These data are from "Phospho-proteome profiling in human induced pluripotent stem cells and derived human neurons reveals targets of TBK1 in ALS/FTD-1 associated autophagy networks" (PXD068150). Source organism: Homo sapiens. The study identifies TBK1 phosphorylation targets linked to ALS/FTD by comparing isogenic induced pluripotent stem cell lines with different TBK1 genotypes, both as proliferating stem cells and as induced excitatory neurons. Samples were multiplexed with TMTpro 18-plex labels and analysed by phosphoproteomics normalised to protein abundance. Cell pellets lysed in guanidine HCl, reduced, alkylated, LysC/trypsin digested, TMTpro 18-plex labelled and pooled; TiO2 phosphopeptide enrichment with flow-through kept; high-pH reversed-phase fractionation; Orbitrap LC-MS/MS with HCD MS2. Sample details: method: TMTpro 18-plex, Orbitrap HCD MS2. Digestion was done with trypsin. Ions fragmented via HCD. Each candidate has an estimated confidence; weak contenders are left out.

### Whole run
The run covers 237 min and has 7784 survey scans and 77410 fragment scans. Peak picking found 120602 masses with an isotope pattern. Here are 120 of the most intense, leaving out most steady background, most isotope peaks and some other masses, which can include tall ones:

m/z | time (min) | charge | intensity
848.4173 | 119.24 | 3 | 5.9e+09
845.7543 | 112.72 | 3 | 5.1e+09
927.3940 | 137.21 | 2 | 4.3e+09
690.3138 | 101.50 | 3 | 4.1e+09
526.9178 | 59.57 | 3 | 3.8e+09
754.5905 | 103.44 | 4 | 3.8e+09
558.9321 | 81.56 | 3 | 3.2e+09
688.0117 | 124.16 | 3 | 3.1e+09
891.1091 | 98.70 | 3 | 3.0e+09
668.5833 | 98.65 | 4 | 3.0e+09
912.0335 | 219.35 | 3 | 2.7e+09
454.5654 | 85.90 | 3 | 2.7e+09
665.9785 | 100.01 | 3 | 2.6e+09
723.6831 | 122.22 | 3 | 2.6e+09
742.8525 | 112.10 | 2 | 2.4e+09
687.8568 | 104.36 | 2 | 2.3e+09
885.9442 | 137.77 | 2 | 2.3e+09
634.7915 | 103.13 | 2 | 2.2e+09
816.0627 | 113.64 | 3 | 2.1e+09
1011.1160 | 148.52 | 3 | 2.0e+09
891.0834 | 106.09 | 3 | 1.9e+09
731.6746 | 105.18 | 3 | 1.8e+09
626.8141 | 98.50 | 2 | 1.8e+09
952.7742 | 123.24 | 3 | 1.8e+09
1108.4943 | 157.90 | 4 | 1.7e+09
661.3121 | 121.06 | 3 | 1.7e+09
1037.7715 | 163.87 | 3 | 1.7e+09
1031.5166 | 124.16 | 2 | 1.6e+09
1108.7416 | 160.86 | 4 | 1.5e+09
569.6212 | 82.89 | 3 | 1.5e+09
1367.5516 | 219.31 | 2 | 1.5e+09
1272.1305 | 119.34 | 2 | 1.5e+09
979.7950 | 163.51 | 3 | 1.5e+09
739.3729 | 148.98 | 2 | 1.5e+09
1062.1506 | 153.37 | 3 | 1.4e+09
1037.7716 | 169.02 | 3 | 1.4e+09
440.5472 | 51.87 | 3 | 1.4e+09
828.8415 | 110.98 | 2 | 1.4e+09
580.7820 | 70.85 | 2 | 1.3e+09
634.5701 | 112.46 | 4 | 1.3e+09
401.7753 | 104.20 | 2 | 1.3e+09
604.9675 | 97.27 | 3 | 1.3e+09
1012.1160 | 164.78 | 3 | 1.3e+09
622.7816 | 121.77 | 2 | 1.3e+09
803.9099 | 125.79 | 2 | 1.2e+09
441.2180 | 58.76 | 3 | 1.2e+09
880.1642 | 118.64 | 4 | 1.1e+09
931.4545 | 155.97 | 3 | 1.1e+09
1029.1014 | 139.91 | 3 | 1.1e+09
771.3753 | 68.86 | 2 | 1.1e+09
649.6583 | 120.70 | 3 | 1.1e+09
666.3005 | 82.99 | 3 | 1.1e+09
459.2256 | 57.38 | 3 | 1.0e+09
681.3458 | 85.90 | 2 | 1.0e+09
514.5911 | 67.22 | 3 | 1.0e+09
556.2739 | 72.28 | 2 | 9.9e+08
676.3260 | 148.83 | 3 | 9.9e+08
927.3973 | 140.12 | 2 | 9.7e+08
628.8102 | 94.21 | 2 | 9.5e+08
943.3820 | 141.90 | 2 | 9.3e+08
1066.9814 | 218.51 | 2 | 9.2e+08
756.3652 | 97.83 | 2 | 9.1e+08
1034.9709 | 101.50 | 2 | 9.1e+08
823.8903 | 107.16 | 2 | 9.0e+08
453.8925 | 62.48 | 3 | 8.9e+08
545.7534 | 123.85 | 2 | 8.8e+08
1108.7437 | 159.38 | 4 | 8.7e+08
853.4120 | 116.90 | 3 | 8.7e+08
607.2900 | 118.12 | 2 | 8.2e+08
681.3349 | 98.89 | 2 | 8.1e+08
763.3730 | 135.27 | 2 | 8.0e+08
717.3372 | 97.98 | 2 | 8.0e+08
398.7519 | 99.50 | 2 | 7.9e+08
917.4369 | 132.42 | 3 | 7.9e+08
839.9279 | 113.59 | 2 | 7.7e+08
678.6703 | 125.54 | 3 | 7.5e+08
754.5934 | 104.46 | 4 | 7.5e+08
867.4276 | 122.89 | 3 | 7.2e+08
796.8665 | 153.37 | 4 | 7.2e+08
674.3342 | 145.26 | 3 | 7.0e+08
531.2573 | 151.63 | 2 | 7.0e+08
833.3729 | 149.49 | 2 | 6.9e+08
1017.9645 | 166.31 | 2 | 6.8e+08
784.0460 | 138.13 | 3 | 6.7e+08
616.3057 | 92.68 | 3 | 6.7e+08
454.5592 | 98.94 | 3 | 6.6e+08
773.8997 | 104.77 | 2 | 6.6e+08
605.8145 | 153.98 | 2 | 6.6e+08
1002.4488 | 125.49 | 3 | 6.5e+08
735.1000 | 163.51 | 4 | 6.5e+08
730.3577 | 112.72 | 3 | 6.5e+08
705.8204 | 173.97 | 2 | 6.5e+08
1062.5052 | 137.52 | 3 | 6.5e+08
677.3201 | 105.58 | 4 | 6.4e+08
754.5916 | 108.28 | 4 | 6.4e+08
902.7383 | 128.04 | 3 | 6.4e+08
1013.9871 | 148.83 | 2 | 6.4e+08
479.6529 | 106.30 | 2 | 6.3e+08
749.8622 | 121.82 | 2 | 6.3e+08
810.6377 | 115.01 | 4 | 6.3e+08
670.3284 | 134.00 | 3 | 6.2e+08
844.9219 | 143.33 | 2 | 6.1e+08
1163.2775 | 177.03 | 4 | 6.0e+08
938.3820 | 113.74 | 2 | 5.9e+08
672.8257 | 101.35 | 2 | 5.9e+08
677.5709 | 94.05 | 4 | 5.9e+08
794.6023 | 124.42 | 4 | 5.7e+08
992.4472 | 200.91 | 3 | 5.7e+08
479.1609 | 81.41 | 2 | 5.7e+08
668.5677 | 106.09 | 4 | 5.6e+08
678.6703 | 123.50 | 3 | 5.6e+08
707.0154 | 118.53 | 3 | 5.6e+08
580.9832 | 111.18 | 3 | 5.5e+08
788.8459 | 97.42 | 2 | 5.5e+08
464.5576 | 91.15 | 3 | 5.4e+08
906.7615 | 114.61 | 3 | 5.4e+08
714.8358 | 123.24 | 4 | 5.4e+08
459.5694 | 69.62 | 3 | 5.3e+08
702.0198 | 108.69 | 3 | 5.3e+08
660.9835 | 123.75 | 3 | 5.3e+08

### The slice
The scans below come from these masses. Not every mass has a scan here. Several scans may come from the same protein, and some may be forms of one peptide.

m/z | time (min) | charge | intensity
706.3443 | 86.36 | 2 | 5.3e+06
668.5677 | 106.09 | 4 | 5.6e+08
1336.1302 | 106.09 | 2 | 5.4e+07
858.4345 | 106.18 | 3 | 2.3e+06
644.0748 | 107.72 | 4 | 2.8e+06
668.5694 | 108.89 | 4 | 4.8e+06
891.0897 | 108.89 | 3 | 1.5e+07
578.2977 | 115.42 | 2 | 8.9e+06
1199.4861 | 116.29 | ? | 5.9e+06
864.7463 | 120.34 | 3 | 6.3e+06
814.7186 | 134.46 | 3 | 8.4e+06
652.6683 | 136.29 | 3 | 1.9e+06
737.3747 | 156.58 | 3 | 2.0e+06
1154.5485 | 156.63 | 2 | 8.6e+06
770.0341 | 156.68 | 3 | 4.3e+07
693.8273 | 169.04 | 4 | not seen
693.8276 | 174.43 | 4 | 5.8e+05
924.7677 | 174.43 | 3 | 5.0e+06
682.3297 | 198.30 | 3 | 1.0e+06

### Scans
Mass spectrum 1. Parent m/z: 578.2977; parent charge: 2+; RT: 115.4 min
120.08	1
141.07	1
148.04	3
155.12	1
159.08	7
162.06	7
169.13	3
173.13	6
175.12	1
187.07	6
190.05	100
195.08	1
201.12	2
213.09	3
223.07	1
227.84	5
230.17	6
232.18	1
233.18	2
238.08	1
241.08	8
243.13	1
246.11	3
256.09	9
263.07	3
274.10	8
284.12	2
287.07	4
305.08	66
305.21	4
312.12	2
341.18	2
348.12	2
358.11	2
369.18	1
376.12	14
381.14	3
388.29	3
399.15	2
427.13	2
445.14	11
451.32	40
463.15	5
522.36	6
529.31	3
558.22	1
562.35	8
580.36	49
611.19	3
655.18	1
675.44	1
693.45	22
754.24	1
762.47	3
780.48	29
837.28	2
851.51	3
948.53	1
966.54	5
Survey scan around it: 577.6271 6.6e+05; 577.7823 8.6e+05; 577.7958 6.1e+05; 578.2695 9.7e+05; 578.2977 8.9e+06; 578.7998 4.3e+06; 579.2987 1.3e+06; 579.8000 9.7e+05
Rank 1: (ac)-M(ox)DASLEK(tmtpro) (99%)
Matched peaks:
AS-18 internal	141.07
AS internal	159.08
a1	162.06
SL-28 internal	173.13
DA internal	187.07
b1	190.05
SL internal	201.12
b2-64	241.08
LE internal	243.13
DAS-18 internal	256.09
DAS internal	274.10
b2-18	287.07
b2	305.08
tag ion	305.21
b3-64	312.12
a3	348.12
b3-18	358.11
b3	376.12
b4-64	399.15
b4-18	445.14
y1	451.32
b4	463.15
b5-18	558.22
y2-18	562.35
y2	580.36
y3-18	675.44
y3	693.45
y4-18	762.47
y4	780.48
y5	851.51
y6-18	948.53
y6	966.54

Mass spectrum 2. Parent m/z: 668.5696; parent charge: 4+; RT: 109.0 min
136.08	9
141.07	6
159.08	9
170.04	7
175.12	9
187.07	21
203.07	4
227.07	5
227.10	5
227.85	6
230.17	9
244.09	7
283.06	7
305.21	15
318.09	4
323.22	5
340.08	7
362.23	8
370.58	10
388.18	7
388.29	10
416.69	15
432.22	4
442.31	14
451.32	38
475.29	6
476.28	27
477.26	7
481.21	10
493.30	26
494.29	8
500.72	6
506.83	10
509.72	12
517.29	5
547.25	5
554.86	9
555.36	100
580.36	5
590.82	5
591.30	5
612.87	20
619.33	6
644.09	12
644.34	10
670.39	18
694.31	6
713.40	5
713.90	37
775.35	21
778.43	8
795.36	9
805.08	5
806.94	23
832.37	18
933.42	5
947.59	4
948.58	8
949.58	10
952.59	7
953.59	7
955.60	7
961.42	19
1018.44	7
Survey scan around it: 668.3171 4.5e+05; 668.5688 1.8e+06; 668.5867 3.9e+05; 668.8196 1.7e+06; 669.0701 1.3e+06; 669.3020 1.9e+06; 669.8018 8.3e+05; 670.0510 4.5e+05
Rank 1: (tmtpro)-GNDS(ph)DGEGESDDPEK(tmtpro)K(tmtpro) (99%)
Matched peaks:
GE-28 internal	159.08
GE internal	187.07
SD internal	203.07
PE internal	227.10
GEG internal	244.09
tag ion	305.21
SDD internal	318.09
b1	362.23
y4(3+)	370.58
y2(2+)	442.31
y1	451.32
b2	476.28
y3(2+)	506.83
y4(2+)	555.36
b3	591.30
y5(2+)	612.87
y6(2+)	670.39
y7(2+)	713.90
b5-98	775.35
y8(2+)	778.43
y9(2+)	806.94
b6-98	832.37
b7-98	961.42
b8-98	1018.44

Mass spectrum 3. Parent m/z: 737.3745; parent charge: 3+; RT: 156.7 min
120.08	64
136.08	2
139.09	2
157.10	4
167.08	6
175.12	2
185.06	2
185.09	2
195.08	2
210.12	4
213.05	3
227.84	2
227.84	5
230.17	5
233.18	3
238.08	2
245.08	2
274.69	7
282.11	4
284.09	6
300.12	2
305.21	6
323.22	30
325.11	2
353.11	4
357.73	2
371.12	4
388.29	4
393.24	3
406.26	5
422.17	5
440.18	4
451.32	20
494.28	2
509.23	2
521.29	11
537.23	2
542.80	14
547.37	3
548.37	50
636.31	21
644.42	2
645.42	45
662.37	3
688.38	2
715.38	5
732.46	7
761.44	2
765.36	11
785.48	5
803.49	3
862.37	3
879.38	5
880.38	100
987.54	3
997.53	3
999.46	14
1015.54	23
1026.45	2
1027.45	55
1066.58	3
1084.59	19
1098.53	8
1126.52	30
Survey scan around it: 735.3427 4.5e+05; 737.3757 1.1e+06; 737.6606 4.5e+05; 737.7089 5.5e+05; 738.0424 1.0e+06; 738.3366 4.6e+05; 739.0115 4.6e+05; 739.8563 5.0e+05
Rank 1: no reliable match

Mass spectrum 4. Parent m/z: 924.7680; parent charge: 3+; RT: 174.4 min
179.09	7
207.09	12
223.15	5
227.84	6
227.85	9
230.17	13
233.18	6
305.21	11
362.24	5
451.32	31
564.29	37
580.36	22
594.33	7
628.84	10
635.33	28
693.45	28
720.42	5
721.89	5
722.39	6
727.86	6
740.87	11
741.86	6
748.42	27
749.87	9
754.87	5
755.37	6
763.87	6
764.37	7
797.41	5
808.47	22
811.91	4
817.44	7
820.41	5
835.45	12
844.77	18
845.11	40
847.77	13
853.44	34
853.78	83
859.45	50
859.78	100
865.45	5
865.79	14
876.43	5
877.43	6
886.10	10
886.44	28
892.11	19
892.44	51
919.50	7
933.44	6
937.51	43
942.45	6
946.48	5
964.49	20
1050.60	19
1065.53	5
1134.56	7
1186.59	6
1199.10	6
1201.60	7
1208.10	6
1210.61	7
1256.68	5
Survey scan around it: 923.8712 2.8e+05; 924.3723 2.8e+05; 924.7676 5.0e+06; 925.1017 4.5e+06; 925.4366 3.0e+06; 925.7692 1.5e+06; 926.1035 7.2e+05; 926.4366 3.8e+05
Rank 1: (tmtpro)-GSDALSETS(ph)SVS(ph)HIEDLEK(tmtpro) (85%) / (tmtpro)-GSDALSETSS(ph)VS(ph)HIEDLEK(tmtpro) (5%)
Matched peaks (top candidate):
tag ion	305.21
b1	362.24
y1	451.32
b3	564.29
y2	580.36
y7(2+)	594.33
y8-98(2+)	628.84
b4	635.33
y3	693.45
a5	720.42
y10-98(2+)	721.89
y10-98(2+) 13C	722.39
b5	748.42
y4	808.47
b6-18	817.44
b6	835.45
precursor-98(3+)	892.11
precursor-98(3+) 13C	892.44
y5-18	919.50
y5	937.51
b7-18	946.48
b7	964.49
y6	1050.60
b8	1065.53
b9-98	1134.56
y8-98	1256.68

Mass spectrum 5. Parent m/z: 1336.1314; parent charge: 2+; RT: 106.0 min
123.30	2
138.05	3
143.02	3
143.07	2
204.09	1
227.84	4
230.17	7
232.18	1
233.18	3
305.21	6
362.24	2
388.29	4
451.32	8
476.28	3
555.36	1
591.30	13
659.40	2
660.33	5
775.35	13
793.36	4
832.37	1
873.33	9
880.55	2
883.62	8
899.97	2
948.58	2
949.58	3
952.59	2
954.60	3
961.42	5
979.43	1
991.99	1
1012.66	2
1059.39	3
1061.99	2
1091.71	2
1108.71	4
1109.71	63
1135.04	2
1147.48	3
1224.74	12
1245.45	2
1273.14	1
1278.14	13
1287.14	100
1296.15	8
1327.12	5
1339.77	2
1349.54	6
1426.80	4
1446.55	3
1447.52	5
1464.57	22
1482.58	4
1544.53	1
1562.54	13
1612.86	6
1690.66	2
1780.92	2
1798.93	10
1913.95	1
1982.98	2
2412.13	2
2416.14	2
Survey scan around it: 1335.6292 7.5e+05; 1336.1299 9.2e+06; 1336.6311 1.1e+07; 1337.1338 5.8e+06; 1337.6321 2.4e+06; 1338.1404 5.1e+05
Same neutral mass as scan 2, in a different charge state, but 3 min earlier. Shared peaks include scan 2's b1, b2, b3 and y1.
Rank 1: (tmtpro)-GNDS(ph)DGEGESDDPEK(tmtpro)K(tmtpro) (99%)
Matched peaks:
tag ion	305.21
b1	362.24
y1	451.32
b2	476.28
b3	591.30
PEK(tmtpro) internal	659.40
b4-98	660.33
b5-98	775.35
b6-98	832.37
b5	873.33
y2	883.62
y11(2+)	899.97
b7-98	961.42
y13-98(2+)	991.99
y3	1012.66
b7	1059.39
b15-98(2+)	1061.99
y4-18	1091.71
y4	1109.71
b9-98	1147.48
y5	1224.74
b9	1245.45
precursor-98(2+)	1287.14
precursor-18(2+)	1327.12
y6	1339.77
b11-98	1349.54
y7	1426.80
b11	1447.52
b12-98	1464.57
b12-18	1544.53
b12	1562.54
y9	1612.86
b14-98	1690.66
y11-18	1780.92
y11	1798.93
y12	1913.95
y13-98	1982.98

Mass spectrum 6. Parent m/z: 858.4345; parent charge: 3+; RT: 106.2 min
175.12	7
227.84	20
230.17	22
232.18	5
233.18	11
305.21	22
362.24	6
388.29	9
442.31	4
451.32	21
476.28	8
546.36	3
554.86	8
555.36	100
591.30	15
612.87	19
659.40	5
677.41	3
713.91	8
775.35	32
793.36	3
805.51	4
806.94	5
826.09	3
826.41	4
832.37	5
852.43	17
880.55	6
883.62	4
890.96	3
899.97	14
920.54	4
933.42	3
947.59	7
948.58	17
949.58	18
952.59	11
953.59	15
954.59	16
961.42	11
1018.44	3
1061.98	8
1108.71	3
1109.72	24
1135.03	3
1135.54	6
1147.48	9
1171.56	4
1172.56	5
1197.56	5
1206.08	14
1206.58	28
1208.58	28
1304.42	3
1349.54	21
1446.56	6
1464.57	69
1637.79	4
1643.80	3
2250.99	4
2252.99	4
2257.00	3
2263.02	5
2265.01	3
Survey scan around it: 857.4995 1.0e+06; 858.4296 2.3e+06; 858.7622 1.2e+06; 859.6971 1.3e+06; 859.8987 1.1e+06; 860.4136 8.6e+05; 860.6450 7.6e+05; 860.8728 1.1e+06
Relative to scan 5, this peptide measures about 97.97 Da lighter. Shared peaks include scan 5's b1, b2, b3, y1, y2, y4 and y11(2+). Shifted by that mass: that scan's b5 to 775.35, b7 to 961.42, b9 to 1147.48, b11 to 1349.54, b12 to 1464.57.
Rank 1: (tmtpro)-GNDS(-h2o)DGEGESDDPEK(tmtpro)K(tmtpro) (70%) / (tmtpro)-GNDSD(-h2o)GEGESDDPEK(tmtpro)K(tmtpro) (5%) / none of these (25%)
Matched peaks (top candidate):
tag ion	305.21
b1	362.24
y2(2+)	442.31
y1	451.32
b2	476.28
y4-18(2+)	546.36
y4(2+)	555.36
b3	591.30
y5(2+)	612.87
PEK(tmtpro) internal	659.40
y7(2+)	713.91
b5	775.35
y9(2+)	806.94
b6	832.37
precursor-18(3+)	852.43
y2	883.62
y11-18(2+)	890.96
y11(2+)	899.97
a7	933.42
b7	961.42
b8	1018.44
b15(2+)	1061.98
y4	1109.72
b9	1147.48
b11	1349.54
b12-18	1446.56
b12	1464.57

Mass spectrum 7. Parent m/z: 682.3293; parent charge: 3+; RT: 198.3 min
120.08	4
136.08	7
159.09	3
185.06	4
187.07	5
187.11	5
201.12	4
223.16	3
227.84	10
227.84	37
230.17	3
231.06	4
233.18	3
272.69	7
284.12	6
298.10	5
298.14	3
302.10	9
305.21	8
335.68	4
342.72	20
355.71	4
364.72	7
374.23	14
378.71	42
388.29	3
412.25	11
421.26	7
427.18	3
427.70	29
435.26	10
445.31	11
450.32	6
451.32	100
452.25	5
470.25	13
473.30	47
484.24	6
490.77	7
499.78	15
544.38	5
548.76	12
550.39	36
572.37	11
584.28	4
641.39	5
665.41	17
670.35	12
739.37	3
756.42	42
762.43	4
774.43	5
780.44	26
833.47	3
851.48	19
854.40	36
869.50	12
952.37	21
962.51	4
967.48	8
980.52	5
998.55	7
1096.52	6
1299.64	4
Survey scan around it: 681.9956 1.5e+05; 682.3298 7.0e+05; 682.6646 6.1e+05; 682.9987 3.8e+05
Rank 1: (tmtpro)-S(ph)VVS(ph)DLEADDVK(tmtpro) (99%)
Matched peaks:
AD internal	187.07
DD internal	231.06
ADD internal	302.10
tag ion	305.21
y1	451.32
b2-98	473.30
y2	550.39
b3-98	572.37
y3	665.41
b3	670.35
b4-98	739.37
y4-18	762.43
y4	780.44
y5-18	833.47
y5	851.48
b5-98	854.40
b5	952.37
y6-18	962.51
b6-98	967.48
y6	980.52
b7-98	1096.52

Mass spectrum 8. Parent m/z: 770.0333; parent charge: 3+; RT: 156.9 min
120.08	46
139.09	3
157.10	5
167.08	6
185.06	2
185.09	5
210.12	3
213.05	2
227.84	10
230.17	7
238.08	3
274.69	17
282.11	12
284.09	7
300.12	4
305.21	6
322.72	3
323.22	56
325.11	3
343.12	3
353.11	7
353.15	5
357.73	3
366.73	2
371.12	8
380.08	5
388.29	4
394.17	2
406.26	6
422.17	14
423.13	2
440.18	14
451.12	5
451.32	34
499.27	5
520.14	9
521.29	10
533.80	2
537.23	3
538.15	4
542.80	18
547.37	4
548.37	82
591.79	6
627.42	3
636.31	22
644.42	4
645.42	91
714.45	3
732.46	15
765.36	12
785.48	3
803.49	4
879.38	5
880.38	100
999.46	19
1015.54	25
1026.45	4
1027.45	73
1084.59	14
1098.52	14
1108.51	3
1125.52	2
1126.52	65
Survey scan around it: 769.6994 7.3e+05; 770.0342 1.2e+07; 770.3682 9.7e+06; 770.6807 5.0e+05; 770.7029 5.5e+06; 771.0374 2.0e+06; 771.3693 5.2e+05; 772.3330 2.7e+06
Rank 1: (tmtpro)-TDDEDFVPS(ph)DASPPK(tmtpro) (98%)
Matched peaks:
immonium F	120.08
SP-28 internal	157.10
SP-18 internal	167.08
SP internal	185.09
y2(2+)	274.69
tag ion	305.21
y3(2+)	323.22
y4-18(2+)	357.73
y4(2+)	366.73
PS(ph)D internal	380.08
b1	406.26
PS(ph)DA internal	451.12
y1	451.32
b2	521.29
PS(ph)DAS internal	538.15
y8-98(2+)	542.80
y2	548.37
y8(2+)	591.79
y3-18	627.42
b3	636.31
y3	645.42
y4-18	714.45
y4	732.46
b4	765.36
y5-18	785.48
y5	803.49
b5	880.38
a6	999.46
b6	1027.45
y8-98	1084.59
a7	1098.52
b7-18	1108.51
b7	1126.52

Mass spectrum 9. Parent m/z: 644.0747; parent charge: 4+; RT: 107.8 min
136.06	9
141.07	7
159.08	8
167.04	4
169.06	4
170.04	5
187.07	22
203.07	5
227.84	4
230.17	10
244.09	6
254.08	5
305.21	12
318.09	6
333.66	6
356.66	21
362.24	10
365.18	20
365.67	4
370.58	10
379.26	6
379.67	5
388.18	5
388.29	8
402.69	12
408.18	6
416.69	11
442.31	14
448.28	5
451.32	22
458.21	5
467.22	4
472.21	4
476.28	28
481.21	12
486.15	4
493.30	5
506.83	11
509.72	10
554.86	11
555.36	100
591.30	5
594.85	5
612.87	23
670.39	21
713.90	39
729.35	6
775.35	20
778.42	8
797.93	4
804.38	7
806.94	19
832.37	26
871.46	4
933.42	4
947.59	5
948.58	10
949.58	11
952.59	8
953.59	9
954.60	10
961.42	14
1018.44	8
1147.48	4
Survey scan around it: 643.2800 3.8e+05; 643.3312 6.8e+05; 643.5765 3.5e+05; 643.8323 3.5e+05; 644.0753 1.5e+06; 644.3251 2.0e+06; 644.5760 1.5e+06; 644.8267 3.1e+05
Relative to scan 5, this peptide measures about 97.98 Da lighter. Shared peaks include that scan's b1, b2, b3 and y1. Moved by the same mass: that scan's b5 to 775.35, b7 to 961.42, b9 to 1147.48.
Rank 1: (tmtpro)-GNDS(-h2o)DGEGESDDPEK(tmtpro)K(tmtpro) (85%) / (tmtpro)-GNDSD(-h2o)GEGESDDPEK(tmtpro)K(tmtpro) (5%)
Matched peaks (top candidate):
GE-28 internal	159.08
GE-18 internal	169.06
GE internal	187.07
SD internal	203.07
GEG internal	244.09
tag ion	305.21
SDD internal	318.09
b1	362.24
y4(3+)	370.58
y2(2+)	442.31
a2	448.28
y1	451.32
b2	476.28
y3(2+)	506.83
y4(2+)	555.36
b3	591.30
y5(2+)	612.87
y6(2+)	670.39
y7(2+)	713.90
b5	775.35
y8(2+)	778.42
y9-18(2+)	797.93
a6	804.38
y9(2+)	806.94
b6	832.37
y10(2+)	871.46
a7	933.42
b7	961.42
b8	1018.44
b9	1147.48

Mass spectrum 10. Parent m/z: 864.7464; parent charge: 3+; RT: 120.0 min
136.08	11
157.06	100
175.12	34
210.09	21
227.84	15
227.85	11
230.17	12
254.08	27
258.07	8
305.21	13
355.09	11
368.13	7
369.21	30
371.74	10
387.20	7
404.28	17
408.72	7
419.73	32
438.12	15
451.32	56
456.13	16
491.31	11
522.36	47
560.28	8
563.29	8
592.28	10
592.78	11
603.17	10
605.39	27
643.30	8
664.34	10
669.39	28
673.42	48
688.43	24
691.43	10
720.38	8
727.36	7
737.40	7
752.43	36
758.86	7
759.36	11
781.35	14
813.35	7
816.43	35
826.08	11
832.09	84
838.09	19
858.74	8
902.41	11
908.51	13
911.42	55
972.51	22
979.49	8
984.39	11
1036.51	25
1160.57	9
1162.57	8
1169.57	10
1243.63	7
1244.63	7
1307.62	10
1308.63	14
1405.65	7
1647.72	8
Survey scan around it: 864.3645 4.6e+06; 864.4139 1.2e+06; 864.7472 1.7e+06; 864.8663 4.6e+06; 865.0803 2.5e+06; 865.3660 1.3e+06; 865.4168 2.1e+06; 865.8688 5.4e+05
Rank 1: (tmtpro)-VSVT(ph)PPEESQNSDTPPRPDR (60%) / (tmtpro)-VSVTPPEESQNS(ph)DTPPRPDR (15%) / (tmtpro)-VSVTPPEES(ph)QNSDTPPRPDR (10%) / none of these (15%)
Matched peaks (top candidate):
y1	175.12
tag ion	305.21
y6(2+)	369.21
y3	387.20
b1	404.28
y7(2+)	419.73
b2	491.31
PPRPD internal	563.29
b4-98	673.42
y6-17	720.38
y6	737.40
precursor-98(3+)	832.09
precursor-18(3+)	858.74
y16-18(2+)	902.41
y16(2+)	911.42
b19-98(2+)	1160.57

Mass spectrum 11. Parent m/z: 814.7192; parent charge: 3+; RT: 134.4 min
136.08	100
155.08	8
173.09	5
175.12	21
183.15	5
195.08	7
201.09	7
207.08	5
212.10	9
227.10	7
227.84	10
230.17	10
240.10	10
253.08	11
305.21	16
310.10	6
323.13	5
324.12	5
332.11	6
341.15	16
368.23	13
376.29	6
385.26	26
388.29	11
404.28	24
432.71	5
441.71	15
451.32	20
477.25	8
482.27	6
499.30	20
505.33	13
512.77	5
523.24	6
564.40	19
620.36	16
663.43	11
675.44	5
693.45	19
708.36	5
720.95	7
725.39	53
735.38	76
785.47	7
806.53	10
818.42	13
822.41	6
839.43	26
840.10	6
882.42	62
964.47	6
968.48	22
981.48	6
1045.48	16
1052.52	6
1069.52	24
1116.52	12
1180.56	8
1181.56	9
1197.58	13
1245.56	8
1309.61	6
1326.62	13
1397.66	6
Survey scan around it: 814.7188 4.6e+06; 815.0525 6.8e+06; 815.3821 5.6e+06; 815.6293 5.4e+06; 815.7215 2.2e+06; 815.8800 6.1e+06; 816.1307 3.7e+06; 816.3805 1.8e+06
Rank 1: (tmtpro)-VTDDM(ox)YAEQTENPENPLR (99%)
Matched peaks:
immonium Y	136.08
AE-28 internal	173.09
y1	175.12
AE internal	201.09
NP internal	212.10
PE internal	227.10
tag ion	305.21
ENP-18 internal	323.13
TDD internal	332.11
ENP internal	341.15
y3-17	368.23
a1	376.29
y3	385.26
b1	404.28
y4-17	482.27
y4	499.30
b2	505.33
b3	620.36
y6-17	708.36
y6	725.39
b4	735.38
b5-64	818.42
y7-17	822.41
y7	839.43
b5	882.42
y8	968.48
b6-64	981.48
b6	1045.48
b7-64	1052.52
y9	1069.52
b7	1116.52
y10-17	1180.56
b8-64	1181.56
y10	1197.58
b8	1245.56
b9-64	1309.61
y11	1326.62
y12	1397.66

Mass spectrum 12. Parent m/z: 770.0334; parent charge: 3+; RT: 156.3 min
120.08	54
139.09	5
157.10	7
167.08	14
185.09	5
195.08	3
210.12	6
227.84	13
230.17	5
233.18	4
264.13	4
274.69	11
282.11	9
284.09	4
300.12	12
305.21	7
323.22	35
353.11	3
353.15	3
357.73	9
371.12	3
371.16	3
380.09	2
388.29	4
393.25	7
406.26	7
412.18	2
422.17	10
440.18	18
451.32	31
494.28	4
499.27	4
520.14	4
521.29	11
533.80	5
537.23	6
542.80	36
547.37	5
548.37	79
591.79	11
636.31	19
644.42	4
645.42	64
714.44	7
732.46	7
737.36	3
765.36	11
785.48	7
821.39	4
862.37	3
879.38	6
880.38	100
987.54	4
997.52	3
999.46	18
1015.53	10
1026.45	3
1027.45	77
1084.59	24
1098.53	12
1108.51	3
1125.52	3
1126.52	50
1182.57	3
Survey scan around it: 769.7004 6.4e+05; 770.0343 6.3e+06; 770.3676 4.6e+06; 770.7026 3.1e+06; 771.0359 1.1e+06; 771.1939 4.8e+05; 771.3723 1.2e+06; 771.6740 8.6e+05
The same precursor as scan 8. A modification may sit on another residue here, which would move the fragments between the two sites. Recurring here: that scan's b6, b7, y1, y2, y2(2+), y3, y3(2+) and y8(2+).
Rank 1: (tmtpro)-TDDEDFVPSDAS(ph)PPK(tmtpro) (95%)
Matched peaks:
immonium F	120.08
PS-28 internal	157.10
PS-18 internal	167.08
PS internal	185.09
y2(2+)	274.69
PSD-18 internal	282.11
PSD internal	300.12
tag ion	305.21
y3(2+)	323.22
y4-98(2+)	357.73
PSDA internal	371.16
y5-98(2+)	393.25
b1	406.26
y1	451.32
y7-98(2+)	494.28
b2	521.29
y8-98(2+)	542.80
y2	548.37
y8(2+)	591.79
b3	636.31
y3	645.42
y4-98	714.44
a4	737.36
b4	765.36
y5-98	785.48
b5-18	862.37
b5	880.38
y7-98	987.54
a6	999.46
b6	1027.45
y8-98	1084.59
a7	1098.53
b7-18	1108.51
b7	1126.52
y8	1182.57

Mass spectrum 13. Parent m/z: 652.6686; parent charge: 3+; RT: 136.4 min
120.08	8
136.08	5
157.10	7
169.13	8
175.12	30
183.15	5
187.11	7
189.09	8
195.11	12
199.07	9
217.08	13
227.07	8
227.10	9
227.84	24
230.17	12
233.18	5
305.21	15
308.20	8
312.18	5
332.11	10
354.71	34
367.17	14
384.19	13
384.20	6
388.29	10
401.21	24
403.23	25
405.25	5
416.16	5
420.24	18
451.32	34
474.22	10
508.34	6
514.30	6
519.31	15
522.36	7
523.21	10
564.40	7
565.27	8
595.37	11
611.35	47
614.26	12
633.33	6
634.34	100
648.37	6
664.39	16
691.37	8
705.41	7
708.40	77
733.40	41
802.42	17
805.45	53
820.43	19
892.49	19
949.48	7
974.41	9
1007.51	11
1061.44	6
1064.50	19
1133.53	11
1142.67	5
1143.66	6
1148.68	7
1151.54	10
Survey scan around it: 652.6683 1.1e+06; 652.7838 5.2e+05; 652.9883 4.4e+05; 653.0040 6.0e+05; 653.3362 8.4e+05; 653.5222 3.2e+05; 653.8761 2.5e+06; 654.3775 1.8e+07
Rank 1: (tmtpro)-DVDVSEDSPPPLPER (99%)
Matched peaks:
y1	175.12
VS internal	187.11
SE-28 internal	189.09
PP internal	195.11
SE-18 internal	199.07
SE internal	217.08
PE internal	227.10
tag ion	305.21
PPL internal	308.20
SED internal	332.11
y6(2+)	354.71
y3-17	384.19
y3	401.21
y7(2+)	403.23
PPPL internal	405.25
b1	420.24
y4	514.30
b2	519.31
y5	611.35
b3	634.34
y6-17	691.37
a4	705.41
y6	708.40
b4	733.40
b5-18	802.42
y7	805.45
b5	820.43
y8	892.49
b6	949.48
y9	1007.51
b7	1064.50
b8-18	1133.53
b8	1151.54

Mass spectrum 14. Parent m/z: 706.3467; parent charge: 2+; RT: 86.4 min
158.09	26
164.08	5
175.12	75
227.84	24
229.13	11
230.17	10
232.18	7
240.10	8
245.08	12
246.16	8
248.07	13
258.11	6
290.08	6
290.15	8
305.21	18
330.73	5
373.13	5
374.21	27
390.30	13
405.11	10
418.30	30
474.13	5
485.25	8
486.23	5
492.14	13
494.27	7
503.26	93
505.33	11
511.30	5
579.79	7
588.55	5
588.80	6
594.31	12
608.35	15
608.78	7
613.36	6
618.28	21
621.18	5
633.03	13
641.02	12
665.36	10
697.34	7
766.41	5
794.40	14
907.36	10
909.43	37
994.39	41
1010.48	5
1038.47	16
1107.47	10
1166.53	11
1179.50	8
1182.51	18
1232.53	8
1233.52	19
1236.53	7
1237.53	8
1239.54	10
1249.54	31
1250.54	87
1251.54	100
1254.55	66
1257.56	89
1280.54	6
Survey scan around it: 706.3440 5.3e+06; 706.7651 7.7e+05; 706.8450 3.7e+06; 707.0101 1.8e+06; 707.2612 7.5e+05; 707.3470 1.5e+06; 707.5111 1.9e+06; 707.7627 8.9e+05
Rank 1: (tmtpro)-ISC(cam)EDEQAR (99%)
Matched peaks:
y1-17	158.09
y1	175.12
y2-17	229.13
y2	246.16
tag ion	305.21
DEQ internal	373.13
y3	374.21
a1	390.30
C(cam)ED internal	405.11
b1	418.30
y4-18	485.25
y4-17	486.23
SC(cam)ED internal	492.14
y4	503.26
b2	505.33
y5	618.28
b3	665.36
precursor-18(2+)	697.34
a4	766.41
b4	794.40
y7	907.36
b5	909.43
y8	994.39
a6	1010.48
b6	1038.47
b7	1166.53

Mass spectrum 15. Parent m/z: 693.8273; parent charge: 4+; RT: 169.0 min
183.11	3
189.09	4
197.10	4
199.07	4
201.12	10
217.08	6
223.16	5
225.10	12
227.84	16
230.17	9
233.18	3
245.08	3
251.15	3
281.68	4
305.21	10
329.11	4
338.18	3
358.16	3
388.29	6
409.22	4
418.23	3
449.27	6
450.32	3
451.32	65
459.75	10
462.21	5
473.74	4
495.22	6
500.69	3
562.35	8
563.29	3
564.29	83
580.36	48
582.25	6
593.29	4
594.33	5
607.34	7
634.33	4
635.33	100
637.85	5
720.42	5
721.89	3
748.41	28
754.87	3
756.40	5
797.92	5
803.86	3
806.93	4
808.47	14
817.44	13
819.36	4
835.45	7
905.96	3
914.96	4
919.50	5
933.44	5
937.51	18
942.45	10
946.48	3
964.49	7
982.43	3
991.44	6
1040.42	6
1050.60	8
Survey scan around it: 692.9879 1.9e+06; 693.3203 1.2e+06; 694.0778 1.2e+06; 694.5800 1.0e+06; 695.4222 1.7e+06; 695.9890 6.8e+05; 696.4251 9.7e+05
Same neutral mass as scan 4, in a different charge state, but 5 min earlier. A modification may sit on another residue here, which would move the fragments between the two sites. The peaks in common include scan 4's b6, b7, y1, y2, y4, y5, y6 and y7(2+).
Rank 1: (tmtpro)-GSDALSETS(ph)S(ph)VSHIEDLEK(tmtpro) (60%) / (tmtpro)-GSDALSET(ph)SS(ph)VSHIEDLEK(tmtpro) (20%) / (tmtpro)-GSDALSET(ph)S(ph)SVSHIEDLEK(tmtpro) (5%) / (tmtpro)-GSDALS(ph)ETSS(ph)VSHIEDLEK(tmtpro) (5%)
Matched peaks (top candidate):
LS-18 internal	183.11
SE-28 internal	189.09
SH-28 internal	197.10
SE-18 internal	199.07
LS internal	201.12
SE internal	217.08
HI-28 internal	223.16
SH internal	225.10
ED internal	245.08
HI internal	251.15
y2-18(2+)	281.68
tag ion	305.21
SHI internal	338.18
IED internal	358.16
b2	449.27
y1	451.32
HIED internal	495.22
y2-18	562.35
b3	564.29
y2	580.36
y7(2+)	594.33
a4	607.34
b4	635.33
y8(2+)	637.85
a5	720.42
y10-98(2+)	721.89
b5	748.41
y4	808.47
b6-18	817.44
b6	835.45
y5-18	919.50
y5	937.51
b7-18	946.48
b7	964.49
b16-98(2+)	991.44
b16(2+)	1040.42
y6	1050.60

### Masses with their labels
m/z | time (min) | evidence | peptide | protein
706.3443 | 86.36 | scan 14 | (tmtpro)-ISC(cam)EDEQAR | PTPN12
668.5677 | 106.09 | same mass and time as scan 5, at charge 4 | (tmtpro)-GNDS(ph)DGEGESDDPEK(tmtpro)K(tmtpro) | VPS4B
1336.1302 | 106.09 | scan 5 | (tmtpro)-GNDS(ph)DGEGESDDPEK(tmtpro)K(tmtpro) | VPS4B
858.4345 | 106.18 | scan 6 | (tmtpro)-GNDS(-h2o)DGEGESDDPEK(tmtpro)K(tmtpro) (uncertain) | VPS4B, if the peptide is right
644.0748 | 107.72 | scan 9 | (tmtpro)-GNDS(-h2o)DGEGESDDPEK(tmtpro)K(tmtpro) (site uncertain) | VPS4B
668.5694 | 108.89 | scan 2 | (tmtpro)-GNDS(ph)DGEGESDDPEK(tmtpro)K(tmtpro) | VPS4B
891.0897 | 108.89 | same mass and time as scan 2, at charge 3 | (tmtpro)-GNDS(ph)DGEGESDDPEK(tmtpro)K(tmtpro) | VPS4B
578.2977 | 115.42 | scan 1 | (ac)-M(ox)DASLEK(tmtpro) | PDXDC1 (or a close relative)
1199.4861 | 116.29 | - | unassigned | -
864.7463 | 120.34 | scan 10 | (tmtpro)-VSVT(ph)PPEESQNSDTPPRPDR (site uncertain) | PTPN12
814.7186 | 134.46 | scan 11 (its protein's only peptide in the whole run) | (tmtpro)-VTDDM(ox)YAEQTENPENPLR | QRICH1 (rests on one peptide)
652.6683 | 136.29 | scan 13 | (tmtpro)-DVDVSEDSPPPLPER | PTPN12
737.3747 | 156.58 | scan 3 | unassigned | -
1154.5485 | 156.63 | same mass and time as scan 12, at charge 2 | (tmtpro)-TDDEDFVPSDAS(ph)PPK(tmtpro) | TOP2A
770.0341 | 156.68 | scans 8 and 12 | (tmtpro)-TDDEDFVPS(ph)DASPPK(tmtpro) | TOP2A
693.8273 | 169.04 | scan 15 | (tmtpro)-GSDALSETS(ph)S(ph)VSHIEDLEK(tmtpro) (site uncertain) | PDXDC1
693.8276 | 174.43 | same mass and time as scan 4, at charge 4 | (tmtpro)-GSDALSETS(ph)SVS(ph)HIEDLEK(tmtpro) (site uncertain) | PDXDC1
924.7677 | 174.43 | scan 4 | (tmtpro)-GSDALSETS(ph)SVS(ph)HIEDLEK(tmtpro) (site uncertain) | PDXDC1
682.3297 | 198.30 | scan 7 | (tmtpro)-S(ph)VVS(ph)DLEADDVK(tmtpro) | TOP2A

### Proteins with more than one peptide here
- Scans 1, 4 and 15: 2 peptides of Pyridoxal-dependent decarboxylase domain-containing protein 1 (PDXDC1, Q6P996). These scans cover residues 1-7 and 713-731 of its 788 residues. 1 of the peptides could also come from a close relative.
- Scans 7, 8 and 12: 2 peptides of DNA topoisomerase 2-alpha (TOP2A, P11388). These scans cover residues 1343-1357 and 1374-1385 of its 1531 residues.
- Scans 10, 13 and 14: 3 peptides of Tyrosine-protein phosphatase non-receptor type 12 (PTPN12, Q05209). These scans cover residues 162-170, 506-525 and 666-680 of its 780 residues.